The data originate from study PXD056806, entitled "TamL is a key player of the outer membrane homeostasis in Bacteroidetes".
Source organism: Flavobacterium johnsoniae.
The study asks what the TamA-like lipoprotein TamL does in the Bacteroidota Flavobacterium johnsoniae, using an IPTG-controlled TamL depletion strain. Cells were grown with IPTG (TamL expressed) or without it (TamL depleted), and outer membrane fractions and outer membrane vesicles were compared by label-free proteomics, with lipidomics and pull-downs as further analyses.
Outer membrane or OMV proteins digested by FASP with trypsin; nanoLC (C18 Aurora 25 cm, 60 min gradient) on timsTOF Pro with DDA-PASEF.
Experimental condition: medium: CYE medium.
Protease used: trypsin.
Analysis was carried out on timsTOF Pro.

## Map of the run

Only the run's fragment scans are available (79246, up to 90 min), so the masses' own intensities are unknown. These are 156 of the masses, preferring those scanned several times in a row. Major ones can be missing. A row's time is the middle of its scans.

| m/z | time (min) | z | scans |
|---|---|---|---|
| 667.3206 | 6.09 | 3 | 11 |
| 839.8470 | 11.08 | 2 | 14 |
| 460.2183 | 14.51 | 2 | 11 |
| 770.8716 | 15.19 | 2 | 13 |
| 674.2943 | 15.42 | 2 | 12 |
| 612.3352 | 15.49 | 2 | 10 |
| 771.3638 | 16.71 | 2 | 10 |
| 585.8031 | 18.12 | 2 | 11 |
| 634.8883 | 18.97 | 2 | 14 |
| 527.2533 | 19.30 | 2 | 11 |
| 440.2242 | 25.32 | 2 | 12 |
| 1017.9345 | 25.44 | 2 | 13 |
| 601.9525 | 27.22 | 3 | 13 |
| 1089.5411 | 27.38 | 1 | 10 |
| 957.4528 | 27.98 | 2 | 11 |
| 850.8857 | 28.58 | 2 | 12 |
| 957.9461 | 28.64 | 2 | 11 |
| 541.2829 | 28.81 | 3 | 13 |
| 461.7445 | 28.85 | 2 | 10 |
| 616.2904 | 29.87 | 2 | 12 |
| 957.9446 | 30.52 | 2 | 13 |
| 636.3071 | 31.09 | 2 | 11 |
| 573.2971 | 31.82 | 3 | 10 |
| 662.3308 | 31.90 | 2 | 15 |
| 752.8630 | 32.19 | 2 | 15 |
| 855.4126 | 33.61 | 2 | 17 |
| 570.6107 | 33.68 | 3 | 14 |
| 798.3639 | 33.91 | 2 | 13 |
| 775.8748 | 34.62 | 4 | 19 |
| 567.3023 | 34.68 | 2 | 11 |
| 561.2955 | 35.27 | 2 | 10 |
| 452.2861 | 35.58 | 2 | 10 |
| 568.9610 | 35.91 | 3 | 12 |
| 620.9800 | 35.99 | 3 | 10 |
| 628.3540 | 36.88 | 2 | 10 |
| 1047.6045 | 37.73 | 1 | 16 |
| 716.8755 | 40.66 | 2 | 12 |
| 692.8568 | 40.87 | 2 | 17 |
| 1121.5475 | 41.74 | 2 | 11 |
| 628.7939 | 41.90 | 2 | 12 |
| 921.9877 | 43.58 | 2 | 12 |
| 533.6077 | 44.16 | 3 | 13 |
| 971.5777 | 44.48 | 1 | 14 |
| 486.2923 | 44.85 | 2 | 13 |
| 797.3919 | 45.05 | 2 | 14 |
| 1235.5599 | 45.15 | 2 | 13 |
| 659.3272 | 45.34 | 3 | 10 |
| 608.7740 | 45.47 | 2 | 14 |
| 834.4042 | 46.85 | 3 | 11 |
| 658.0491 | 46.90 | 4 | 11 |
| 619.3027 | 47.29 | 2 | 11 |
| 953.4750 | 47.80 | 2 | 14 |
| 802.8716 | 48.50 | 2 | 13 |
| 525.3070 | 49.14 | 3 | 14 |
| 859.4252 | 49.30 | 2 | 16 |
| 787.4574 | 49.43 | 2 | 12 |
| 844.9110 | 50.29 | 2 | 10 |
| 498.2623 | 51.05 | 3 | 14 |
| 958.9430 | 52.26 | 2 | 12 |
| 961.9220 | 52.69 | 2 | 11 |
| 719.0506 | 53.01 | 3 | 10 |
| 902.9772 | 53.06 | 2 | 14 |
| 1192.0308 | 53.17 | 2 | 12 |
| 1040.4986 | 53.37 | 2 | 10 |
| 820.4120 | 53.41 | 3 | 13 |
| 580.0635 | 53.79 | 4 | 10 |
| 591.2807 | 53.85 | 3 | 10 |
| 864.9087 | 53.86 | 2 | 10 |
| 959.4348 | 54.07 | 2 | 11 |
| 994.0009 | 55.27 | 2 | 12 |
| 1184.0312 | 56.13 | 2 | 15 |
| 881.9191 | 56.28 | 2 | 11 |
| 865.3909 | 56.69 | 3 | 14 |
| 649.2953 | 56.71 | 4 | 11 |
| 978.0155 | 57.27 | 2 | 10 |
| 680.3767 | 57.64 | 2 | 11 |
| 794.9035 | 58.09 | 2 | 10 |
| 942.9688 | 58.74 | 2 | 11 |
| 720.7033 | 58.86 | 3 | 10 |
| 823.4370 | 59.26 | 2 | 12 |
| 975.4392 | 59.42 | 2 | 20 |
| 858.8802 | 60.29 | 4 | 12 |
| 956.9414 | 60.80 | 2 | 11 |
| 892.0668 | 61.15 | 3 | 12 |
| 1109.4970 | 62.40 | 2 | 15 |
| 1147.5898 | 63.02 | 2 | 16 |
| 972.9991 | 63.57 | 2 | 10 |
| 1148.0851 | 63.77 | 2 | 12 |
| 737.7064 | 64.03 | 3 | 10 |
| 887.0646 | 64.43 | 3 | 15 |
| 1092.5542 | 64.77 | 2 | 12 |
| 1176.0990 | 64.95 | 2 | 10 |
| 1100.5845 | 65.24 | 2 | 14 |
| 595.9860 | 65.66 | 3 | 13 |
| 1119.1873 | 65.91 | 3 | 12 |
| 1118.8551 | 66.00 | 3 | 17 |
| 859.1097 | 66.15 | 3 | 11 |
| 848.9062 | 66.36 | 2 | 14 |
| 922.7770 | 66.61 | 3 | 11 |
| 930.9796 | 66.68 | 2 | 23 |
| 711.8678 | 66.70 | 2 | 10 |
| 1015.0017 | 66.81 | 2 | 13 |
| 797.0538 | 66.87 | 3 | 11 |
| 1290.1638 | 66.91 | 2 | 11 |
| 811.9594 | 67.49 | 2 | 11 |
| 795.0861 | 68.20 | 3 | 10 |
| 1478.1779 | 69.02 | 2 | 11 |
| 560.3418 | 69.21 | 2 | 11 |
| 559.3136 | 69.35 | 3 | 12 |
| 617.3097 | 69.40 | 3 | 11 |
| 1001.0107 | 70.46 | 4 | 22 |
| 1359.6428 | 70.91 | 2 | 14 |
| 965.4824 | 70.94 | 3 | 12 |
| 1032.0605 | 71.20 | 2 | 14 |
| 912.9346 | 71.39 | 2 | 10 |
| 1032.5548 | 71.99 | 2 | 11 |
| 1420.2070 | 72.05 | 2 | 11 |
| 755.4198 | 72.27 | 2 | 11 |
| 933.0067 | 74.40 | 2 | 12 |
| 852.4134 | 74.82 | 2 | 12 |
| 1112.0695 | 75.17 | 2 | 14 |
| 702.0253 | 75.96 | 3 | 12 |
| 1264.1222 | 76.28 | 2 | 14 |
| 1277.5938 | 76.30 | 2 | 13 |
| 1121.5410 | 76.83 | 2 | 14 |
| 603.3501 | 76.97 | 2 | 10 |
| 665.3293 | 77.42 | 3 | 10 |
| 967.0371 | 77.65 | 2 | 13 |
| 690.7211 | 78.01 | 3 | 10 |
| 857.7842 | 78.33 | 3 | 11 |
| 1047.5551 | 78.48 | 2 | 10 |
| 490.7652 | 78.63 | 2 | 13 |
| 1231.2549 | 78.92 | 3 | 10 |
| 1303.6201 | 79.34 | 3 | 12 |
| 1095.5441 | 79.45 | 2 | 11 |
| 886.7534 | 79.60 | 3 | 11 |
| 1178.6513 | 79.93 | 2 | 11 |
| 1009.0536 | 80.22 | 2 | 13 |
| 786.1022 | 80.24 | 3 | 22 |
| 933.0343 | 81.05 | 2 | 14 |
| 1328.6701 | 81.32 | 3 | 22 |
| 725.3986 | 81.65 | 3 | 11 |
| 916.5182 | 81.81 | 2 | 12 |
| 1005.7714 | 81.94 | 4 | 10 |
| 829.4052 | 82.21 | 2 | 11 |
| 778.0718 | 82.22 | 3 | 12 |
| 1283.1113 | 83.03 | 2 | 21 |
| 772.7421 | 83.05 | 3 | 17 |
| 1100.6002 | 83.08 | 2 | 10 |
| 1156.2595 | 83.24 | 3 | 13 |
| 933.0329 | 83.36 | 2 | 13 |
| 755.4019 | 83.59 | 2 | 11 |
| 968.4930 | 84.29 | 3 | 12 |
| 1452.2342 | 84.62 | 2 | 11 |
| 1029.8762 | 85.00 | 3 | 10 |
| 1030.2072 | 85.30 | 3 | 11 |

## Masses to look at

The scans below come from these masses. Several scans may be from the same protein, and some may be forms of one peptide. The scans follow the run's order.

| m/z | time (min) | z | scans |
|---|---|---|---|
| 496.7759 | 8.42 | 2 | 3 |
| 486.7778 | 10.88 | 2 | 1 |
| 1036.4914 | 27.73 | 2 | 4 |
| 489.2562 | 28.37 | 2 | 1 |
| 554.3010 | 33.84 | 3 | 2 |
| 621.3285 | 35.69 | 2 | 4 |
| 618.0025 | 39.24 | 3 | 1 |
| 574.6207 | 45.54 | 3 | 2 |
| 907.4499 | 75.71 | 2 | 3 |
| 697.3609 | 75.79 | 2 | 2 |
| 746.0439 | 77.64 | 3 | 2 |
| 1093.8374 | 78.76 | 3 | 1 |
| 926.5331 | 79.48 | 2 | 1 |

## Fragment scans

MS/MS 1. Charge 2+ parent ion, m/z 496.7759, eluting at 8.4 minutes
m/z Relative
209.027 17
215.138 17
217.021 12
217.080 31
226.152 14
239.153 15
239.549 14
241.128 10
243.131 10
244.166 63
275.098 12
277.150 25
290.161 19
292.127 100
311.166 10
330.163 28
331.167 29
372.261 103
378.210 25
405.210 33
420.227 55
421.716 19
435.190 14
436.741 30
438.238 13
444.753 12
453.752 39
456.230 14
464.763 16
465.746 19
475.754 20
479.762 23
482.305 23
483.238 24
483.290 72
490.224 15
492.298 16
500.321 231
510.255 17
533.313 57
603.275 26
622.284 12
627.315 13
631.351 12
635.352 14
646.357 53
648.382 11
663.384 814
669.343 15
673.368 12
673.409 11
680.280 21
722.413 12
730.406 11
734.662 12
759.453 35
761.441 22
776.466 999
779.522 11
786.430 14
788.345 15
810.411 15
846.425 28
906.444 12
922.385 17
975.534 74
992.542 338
Annotated peaks:
mz,ion
244.166,y2 +PK
372.261,y3 +K
500.321,y4 +Q
663.384,y5 +Y
776.466,y6 +I
217.080,b2 +SE
330.163,b3 +I
846.425,b7
482.305,y4-18
483.290,y4-17
646.357,y5-17
759.453,y6-17
444.753,y7-17^2
603.275,b5-18
992.542,precursor
405.210,int IYQ
420.227,int YQK
Peptide call: SEIYQKPK
Estimated confidence: 0.99

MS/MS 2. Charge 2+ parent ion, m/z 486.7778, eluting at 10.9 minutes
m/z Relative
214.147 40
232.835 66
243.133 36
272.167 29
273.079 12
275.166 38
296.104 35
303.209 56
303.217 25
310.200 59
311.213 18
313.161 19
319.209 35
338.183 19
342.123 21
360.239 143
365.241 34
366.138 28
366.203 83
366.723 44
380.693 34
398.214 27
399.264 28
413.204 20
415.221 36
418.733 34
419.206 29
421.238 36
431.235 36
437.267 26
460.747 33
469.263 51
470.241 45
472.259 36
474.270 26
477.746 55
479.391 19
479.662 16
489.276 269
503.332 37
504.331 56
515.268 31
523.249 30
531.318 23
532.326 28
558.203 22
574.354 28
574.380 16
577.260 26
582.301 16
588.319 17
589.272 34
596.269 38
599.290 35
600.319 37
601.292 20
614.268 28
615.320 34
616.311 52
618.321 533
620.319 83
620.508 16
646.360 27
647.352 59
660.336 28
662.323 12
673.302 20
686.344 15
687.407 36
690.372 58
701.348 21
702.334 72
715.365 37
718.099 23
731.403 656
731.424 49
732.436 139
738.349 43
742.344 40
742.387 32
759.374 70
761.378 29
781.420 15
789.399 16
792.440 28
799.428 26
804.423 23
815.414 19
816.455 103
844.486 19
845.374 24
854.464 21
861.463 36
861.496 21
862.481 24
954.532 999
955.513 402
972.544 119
Annotated peaks:
mz,ion
303.217,y2 +KR
360.239,y3 +G
489.276,y4 +E
618.321,y5 +E
731.403,y6 +L
366.203,y6^2
844.486,y7 +L
472.259,y4-17
600.319,y5-18
601.292,y5-17
781.420,b7-17
972.544,precursor
Peptide call: QLLEEGKR
Estimated confidence: 0.99

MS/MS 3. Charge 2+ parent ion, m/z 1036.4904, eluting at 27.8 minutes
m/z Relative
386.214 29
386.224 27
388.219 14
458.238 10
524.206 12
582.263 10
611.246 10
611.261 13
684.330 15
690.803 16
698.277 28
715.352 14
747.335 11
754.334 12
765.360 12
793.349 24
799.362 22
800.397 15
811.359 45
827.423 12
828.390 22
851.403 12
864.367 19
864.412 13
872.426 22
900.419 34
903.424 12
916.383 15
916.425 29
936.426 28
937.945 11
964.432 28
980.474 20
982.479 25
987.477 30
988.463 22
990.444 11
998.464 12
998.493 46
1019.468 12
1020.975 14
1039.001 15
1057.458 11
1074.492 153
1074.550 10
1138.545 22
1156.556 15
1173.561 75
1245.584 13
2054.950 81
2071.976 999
Annotated peaks:
mz,ion
386.214,y3 +PNR
715.352,y6 +NNT
916.425,y8 +SN
987.477,y9 +A
1074.492,y10 +S
1173.561,y11 +V
936.426,y18^2
828.390,b8
998.493,b10 +AV
1156.556,b12 +SA
1057.458,y10-17
582.263,b6-18
698.277,b7-17
811.359,b8-17
980.474,b10-18
1138.545,b12-18
2071.976,precursor
Peptide call: SINGNNDLAVSASNNNTPNR
Estimated confidence: 0.90

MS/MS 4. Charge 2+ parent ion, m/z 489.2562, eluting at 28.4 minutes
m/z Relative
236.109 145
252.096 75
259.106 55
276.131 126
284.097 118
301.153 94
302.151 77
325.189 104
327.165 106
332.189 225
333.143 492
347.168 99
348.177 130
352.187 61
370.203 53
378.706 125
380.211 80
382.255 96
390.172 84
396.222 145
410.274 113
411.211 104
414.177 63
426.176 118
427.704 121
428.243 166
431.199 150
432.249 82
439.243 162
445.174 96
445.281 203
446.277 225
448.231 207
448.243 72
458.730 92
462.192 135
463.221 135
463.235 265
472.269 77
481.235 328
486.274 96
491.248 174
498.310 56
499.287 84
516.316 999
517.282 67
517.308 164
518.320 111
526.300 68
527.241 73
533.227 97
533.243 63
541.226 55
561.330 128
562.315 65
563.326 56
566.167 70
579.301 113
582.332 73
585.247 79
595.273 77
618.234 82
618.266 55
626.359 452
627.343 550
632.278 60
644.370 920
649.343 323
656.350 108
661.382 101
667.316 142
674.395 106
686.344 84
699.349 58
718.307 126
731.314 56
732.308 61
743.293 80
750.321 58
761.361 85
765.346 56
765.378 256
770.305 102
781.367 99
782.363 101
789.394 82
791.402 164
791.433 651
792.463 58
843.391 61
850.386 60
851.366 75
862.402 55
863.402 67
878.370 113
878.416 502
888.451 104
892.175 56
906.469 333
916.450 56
Annotated peaks:
mz,ion
332.189,y3 +NAK
445.281,y4 +L
516.316,y5 +A
644.370,y6 +Q
791.433,y7 +F
396.222,y7^2
906.469,y8 +D
462.192,b4
533.243,b5 +A
428.243,y4-17
499.287,y5-17
627.343,y6-17
888.451,y8-18
445.174,b4-17
347.168,int FQA
Peptide call: ADFQALNAK
Estimated confidence: 0.99

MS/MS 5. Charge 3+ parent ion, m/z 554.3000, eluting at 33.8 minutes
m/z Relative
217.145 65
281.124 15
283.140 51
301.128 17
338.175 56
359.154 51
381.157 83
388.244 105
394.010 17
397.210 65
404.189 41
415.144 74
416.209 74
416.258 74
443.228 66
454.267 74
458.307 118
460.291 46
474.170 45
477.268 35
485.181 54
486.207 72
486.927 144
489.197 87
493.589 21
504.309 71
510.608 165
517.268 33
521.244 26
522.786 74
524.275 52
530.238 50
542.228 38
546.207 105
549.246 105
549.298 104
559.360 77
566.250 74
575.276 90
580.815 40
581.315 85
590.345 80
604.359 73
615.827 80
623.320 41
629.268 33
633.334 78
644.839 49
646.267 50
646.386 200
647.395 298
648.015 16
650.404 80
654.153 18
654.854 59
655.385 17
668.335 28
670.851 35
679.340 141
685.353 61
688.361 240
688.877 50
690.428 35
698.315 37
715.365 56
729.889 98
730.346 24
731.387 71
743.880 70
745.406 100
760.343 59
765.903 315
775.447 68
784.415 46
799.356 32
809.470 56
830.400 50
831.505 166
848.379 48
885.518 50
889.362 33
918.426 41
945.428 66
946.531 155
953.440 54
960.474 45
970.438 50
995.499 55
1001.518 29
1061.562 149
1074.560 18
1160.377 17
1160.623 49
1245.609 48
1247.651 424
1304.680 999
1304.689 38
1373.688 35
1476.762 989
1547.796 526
Annotated peaks:
mz,ion
458.307,y4
559.360,y5 +T
646.386,y6 +S
831.505,y8 +GK
416.258,y8^2
946.531,y9 +D
1061.562,y10 +D
1160.623,y11 +V
580.815,y11^2
1247.651,y12 +S
1304.680,y13 +G
688.361,y14^2 +A
1476.762,y15 +T
1547.796,y16 +A
715.365,b8
830.400,b9 +D
743.880,b16^2
615.827,y12-17^2
729.889,y15-18^2
359.154,int GSVD
Peptide call: IATAGSVDDGKSTLIGR
Estimated confidence: 0.99

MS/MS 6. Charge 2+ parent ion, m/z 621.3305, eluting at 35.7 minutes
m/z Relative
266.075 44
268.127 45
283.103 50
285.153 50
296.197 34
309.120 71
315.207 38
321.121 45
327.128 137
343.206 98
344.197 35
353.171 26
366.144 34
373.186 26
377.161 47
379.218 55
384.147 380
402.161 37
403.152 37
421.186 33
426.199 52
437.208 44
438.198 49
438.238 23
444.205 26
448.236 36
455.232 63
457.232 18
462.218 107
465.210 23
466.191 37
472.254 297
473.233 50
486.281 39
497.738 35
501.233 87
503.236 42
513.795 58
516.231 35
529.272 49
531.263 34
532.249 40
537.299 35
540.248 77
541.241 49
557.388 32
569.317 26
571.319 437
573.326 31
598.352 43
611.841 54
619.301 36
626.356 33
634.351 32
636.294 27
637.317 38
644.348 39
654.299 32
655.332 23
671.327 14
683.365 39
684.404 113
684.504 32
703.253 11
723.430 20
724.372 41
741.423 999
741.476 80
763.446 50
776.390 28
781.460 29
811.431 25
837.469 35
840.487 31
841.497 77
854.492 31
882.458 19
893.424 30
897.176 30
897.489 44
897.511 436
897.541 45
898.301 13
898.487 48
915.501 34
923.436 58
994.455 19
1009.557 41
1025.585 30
Annotated peaks:
mz,ion
343.206,y3 +APR
472.254,y4 +E
571.319,y5 +V
684.404,y6 +L
741.423,y7 +G
840.487,y8 +V
897.511,y9 +G
1025.585,y10 +Q
402.161,b4
501.233,b5 +V
671.327,b7 +GL
455.232,y4-17
327.128,b3-18
384.147,b4-18
540.248,b6-18
654.299,b7-17
473.233,a5
285.153,int QGV
Peptide call: ESQGVGLVEAPR
Estimated confidence: 0.99

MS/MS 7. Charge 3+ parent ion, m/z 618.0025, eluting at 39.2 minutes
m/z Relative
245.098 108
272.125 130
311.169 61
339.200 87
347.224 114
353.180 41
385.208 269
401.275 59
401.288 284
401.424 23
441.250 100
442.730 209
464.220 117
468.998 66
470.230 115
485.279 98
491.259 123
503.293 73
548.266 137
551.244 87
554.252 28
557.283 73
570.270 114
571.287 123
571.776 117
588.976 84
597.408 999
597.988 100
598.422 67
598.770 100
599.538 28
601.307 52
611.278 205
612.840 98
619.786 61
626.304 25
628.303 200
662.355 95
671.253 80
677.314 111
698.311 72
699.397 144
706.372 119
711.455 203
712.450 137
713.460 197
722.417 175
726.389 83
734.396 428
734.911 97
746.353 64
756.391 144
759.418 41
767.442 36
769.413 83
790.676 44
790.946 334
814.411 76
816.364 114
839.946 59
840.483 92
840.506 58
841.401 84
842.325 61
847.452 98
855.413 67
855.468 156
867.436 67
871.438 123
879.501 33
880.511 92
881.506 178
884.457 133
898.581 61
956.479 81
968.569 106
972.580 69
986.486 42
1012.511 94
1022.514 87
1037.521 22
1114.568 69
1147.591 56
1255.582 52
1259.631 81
Annotated peaks:
mz,ion
401.288,y3 +LIR
597.408,y5 +PV
711.455,y6 +N
840.483,y7 +E
968.569,y9 +AG
734.396,y13^2
790.946,y14^2 +L
855.468,y15^2 +E
272.125,b3 +AAE
385.208,b4 +L
628.303,b6 +QD
756.391,b7 +K
884.457,b8 +Q
442.730,b8^2
1012.511,b10 +AG
571.287,b11^2 +E
1255.582,b12 +N
879.501,y8-18
611.278,b6-17
867.436,b8-17
619.786,b12-17^2
Peptide call: AAELQDKQAGENPVLIR
Estimated confidence: 0.99

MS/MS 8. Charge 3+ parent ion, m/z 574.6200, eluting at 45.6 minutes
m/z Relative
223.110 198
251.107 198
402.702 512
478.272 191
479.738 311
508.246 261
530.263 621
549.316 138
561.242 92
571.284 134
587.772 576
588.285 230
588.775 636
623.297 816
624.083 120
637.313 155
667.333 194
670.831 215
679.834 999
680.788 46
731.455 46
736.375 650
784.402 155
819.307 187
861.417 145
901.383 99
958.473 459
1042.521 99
Annotated peaks:
mz,ion
667.333,y5
402.702,y6^2 +H
861.417,y7 +G
958.473,y8 +P
479.738,y8^2
530.263,y9^2 +T
587.772,y10^2 +D
623.297,y11^2 +A
679.834,y12^2 +I
736.375,y13^2 +I
251.107,b2 +SY
670.831,y12-18^2
223.110,a2
Peptide call: SYIIADTPGHVEYTR
Estimated confidence: 0.99

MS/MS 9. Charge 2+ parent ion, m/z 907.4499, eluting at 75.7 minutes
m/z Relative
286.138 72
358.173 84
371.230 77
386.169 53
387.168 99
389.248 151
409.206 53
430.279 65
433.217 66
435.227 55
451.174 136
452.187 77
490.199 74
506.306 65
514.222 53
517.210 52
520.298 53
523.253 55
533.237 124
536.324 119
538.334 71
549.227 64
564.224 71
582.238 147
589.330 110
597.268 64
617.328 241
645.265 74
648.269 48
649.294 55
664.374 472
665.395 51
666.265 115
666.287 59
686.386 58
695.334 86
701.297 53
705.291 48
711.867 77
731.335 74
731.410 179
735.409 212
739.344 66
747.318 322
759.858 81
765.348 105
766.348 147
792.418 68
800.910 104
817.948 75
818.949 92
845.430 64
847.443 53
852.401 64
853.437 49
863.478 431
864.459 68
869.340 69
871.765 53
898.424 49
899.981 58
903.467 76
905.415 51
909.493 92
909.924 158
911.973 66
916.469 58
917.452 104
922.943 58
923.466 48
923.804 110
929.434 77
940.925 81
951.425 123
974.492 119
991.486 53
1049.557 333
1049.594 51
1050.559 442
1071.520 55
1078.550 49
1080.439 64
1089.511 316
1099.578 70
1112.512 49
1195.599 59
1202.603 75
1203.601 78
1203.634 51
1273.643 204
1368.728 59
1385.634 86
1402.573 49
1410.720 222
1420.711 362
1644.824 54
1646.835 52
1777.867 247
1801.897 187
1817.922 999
Annotated peaks:
mz,ion
389.248,y3 +TIR
536.324,y4 +F
664.374,y5 +Q
735.409,y6 +A
863.478,y7 +Q
1049.557,y8 +W
1410.720,y11 +FDV
666.265,b6
765.348,b7 +V
951.425,b8 +W
386.169,b4-18
533.237,b5-18
648.269,b6-18
747.318,b7-18
898.424,precursor-18^2
Peptide call: NTSTFDVWQAQFTIR
Estimated confidence: 0.99

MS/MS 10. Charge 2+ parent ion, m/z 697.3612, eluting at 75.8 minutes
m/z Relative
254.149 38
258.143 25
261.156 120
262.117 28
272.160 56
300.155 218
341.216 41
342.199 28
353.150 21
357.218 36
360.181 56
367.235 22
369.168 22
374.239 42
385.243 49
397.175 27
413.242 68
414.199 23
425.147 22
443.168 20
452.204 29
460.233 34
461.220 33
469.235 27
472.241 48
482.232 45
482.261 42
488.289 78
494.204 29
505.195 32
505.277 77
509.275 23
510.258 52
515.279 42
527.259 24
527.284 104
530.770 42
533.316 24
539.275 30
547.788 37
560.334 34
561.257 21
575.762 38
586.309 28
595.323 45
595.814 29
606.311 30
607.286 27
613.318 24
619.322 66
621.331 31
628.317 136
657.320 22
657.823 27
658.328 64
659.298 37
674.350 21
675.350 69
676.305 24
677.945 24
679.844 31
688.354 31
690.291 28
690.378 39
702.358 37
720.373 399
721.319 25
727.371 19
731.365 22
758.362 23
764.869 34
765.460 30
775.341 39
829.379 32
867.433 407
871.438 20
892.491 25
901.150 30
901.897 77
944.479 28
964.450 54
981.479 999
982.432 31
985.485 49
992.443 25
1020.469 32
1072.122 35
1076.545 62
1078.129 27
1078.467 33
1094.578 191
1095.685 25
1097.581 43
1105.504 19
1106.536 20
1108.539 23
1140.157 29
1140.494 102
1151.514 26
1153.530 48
Annotated peaks:
mz,ion
261.156,y2 +NK
374.239,y3 +L
505.277,y4 +M
619.322,y5 +N
720.373,y6 +T
867.433,y7 +F
981.479,y8 +N
1094.578,y9 +L
547.788,y9^2
300.155,b3 +ADI
413.242,b4 +L
527.284,b5 +N
674.350,b6 +F
1020.469,b9 +TNM
357.218,y3-17
702.358,y6-18
964.450,y8-17
482.232,y8-18^2
1076.545,y9-18
539.275,y9-17^2
595.323,y10-18^2
595.814,y10-17^2
509.275,b5-18
510.258,b5-17
657.320,b6-17
758.362,b7-17
871.438,b8-18
272.160,a3
385.243,a4
688.354,precursor-18^2
262.117,int NF
341.216,int ILN
342.199,int DIL
488.289,int ILNF
494.204,int FTNM
Peptide call: ADILNFTNMLNK
Estimated confidence: 0.99

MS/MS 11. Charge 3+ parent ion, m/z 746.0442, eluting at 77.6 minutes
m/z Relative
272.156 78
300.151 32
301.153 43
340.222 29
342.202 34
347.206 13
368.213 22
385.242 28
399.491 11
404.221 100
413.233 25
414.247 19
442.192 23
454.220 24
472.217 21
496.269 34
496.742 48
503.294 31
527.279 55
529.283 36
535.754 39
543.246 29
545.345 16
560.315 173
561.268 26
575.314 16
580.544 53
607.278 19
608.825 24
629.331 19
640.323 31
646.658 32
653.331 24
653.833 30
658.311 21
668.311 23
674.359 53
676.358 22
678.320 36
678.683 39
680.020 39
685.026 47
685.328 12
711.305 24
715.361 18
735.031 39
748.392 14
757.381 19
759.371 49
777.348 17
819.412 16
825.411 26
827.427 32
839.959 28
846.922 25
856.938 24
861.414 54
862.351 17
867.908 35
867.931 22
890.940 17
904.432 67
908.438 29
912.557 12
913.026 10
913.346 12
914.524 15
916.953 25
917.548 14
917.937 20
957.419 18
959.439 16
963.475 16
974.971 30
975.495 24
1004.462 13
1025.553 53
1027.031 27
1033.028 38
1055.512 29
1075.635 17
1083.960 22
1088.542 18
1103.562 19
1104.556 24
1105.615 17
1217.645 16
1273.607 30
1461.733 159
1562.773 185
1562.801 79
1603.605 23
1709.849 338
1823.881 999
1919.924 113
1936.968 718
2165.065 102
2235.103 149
Against scan 10, this peptide measures about 842.40 Da heavier. Recurring here: scan 10's b3, b4, b5 and b6. Moved by the same mass: scan 10's y2 to 1103.562 (y9 here), y5 to 1461.733 (y12 here), y6 to 1562.773 (y13 here), y7 to 1709.849 (y14 here), y8 to 1823.881 (y15 here).
Annotated peaks:
mz,ion
404.221,y3 +TQR
503.294,y4 +V
560.315,y5 +G
861.414,y7 +DW
1103.562,y9 +NK
608.825,y10^2 +L
1461.733,y12 +NM
1562.773,y13 +T
1709.849,y14 +F
1823.881,y15 +N
1936.968,y16 +L
2165.065,y18 +DI
300.151,b3 +ADI
413.233,b4 +L
527.279,b5 +N
674.359,b6 +F
916.953,b16^2
846.922,y14-17^2
1919.924,y16-17
757.381,b7-18
908.438,b16-17^2
272.156,a3
385.242,a4
342.202,int DIL
1104.556,y9+i
Peptide call: ADILNFTNMLNKDWGVTQR
Estimated confidence: 0.99

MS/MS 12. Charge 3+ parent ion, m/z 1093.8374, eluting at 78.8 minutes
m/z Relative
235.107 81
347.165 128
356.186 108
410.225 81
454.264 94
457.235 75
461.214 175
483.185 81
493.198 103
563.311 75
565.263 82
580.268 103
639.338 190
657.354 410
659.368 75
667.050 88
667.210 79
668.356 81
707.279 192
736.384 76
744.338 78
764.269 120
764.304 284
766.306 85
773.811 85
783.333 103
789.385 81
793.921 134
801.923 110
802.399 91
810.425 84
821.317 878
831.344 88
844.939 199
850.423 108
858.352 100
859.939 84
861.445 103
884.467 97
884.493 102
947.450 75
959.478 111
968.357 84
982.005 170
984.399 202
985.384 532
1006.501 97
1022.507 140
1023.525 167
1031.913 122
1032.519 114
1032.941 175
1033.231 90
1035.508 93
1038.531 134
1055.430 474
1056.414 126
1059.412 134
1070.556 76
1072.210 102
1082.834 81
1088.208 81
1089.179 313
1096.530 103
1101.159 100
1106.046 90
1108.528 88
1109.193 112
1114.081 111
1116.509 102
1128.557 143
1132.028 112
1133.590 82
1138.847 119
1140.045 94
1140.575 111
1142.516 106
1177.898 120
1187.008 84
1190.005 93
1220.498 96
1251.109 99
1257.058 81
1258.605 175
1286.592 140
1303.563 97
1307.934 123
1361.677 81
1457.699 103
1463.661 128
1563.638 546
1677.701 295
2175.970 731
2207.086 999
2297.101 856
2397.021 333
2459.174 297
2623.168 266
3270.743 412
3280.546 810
Annotated peaks:
mz,ion
347.165,y3 +GDR
461.214,y4 +N
707.279,y6 +DM
764.304,y7 +G
821.317,y8 +G
984.399,y9 +Y
1055.430,y10 +A
1563.638,y14
1677.701,y15 +N
1031.913,y19^2
2175.970,y20 +I
2623.168,y24
356.186,b5
457.235,b6 +T
657.354,b8 +SI
884.493,b10 +NL
2459.174,b24
773.811,y14-17^2
1190.005,y22-17^2
1303.563,y24-17^2
639.338,b8-18
2207.086,b22-18
Peptide call: GLGGATSINLGYIGEQANPFTYAYGGDMNGDR
Estimated confidence: 0.90

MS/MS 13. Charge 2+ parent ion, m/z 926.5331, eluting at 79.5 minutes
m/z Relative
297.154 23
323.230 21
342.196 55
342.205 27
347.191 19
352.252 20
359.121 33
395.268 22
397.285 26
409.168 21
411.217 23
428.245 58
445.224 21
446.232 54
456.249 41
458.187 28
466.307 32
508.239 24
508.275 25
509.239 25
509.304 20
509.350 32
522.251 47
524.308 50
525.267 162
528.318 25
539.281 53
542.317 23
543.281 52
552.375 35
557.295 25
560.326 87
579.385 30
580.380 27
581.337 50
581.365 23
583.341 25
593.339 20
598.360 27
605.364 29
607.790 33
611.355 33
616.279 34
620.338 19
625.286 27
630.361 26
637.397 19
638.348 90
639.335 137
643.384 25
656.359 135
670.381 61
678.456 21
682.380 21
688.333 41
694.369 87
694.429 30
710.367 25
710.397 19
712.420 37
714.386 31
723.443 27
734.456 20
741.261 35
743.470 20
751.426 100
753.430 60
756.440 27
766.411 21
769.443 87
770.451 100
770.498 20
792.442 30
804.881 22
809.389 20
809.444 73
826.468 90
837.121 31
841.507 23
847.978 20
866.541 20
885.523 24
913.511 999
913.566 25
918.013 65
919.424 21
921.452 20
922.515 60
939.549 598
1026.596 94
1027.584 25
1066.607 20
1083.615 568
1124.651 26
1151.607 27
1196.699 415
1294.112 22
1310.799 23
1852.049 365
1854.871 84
Annotated peaks:
mz,ion
446.232,y4
913.511,y9
1026.596,y10 +L
1083.615,y11 +G
542.317,y11^2
1196.699,y12 +L
342.205,b3 +LVE
456.249,b4 +N
543.281,b5 +S
656.359,b6 +L
769.443,b7 +L
826.468,b8 +G
939.549,b9 +L
1066.607,y11-17
525.267,b5-18
638.348,b6-18
639.335,b6-17
751.426,b7-18
809.444,b8-17
922.515,b9-17
918.013,precursor-17^2
1852.049,precursor
Peptide call: LVENSLLGLPSGLIEAAR
Estimated confidence: 0.90

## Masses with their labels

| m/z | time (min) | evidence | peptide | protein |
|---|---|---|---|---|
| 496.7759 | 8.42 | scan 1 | SEIYQKPK | prolyl oligopeptidase (A0A1M5GZK3) |
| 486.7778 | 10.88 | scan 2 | QLLEEGKR | Nickel-dependent hydrogenase, large subunit (A5FD05) |
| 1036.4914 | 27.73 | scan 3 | SINGNNDLAVSASNNNTPNR | TonB-dependent transporter Oar-like beta-barrel domain-containing protein (A5FD66) |
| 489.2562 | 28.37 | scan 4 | ADFQALNAK | sulfate adenylyltransferase (A0A1J7BW58) |
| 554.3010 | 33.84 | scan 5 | IATAGSVDDGKSTLIGR | sulfate adenylyltransferase (A0A1J7BW58) |
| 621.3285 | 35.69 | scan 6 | ESQGVGLVEAPR | Nickel-dependent hydrogenase, large subunit (A5FD05) |
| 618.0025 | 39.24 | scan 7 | AAELQDKQAGENPVLIR | prolyl oligopeptidase (A0A1M5GZK3) |
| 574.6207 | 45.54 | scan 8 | SYIIADTPGHVEYTR | sulfate adenylyltransferase (A0A1J7BW58) |
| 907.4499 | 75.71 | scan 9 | NTSTFDVWQAQFTIR | TonB-dependent transporter Oar-like beta-barrel domain-containing protein (A5FD66) |
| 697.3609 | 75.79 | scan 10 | ADILNFTNMLNK | TonB-dependent transporter Oar-like beta-barrel domain-containing protein (A5FD66) |
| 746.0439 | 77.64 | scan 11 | ADILNFTNMLNKDWGVTQR | TonB-dependent transporter Oar-like beta-barrel domain-containing protein (A5FD66) |
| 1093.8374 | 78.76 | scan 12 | GLGGATSINLGYIGEQANPFTYAYGGDMNGDR | TonB-dependent transporter Oar-like beta-barrel domain-containing protein (A5FD66) |
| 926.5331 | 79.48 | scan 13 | LVENSLLGLPSGLIEAAR | D-methionine transport system permease protein MetI (A0A1M6ZTM9) |

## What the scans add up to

- Scans 1 and 7: 2 peptides of prolyl oligopeptidase (SAMN05444388_101632, A0A1M5GZK3). These scans cover residues 416-423 and 645-661 of its 700 residues.
- Scans 2 and 6: 2 peptides of Nickel-dependent hydrogenase, large subunit (Fjoh_3907, A5FD05). These scans cover residues 244-251 and 474-485 of its 578 residues.
- Scans 3, 9, 10, 11 and 12: 5 peptides of TonB-dependent transporter Oar-like beta-barrel domain-containing protein (Fjoh_3841, A5FD66). These scans cover residues 863-882, 896-927, 1026-1044 and 1086-1100 of its 1105 residues.
- Scans 4, 5 and 8: 3 peptides of sulfate adenylyltransferase (BKM63_08505, A0A1J7BW58). These scans cover residues 6-22, 82-96 and 159-167 of its 414 residues.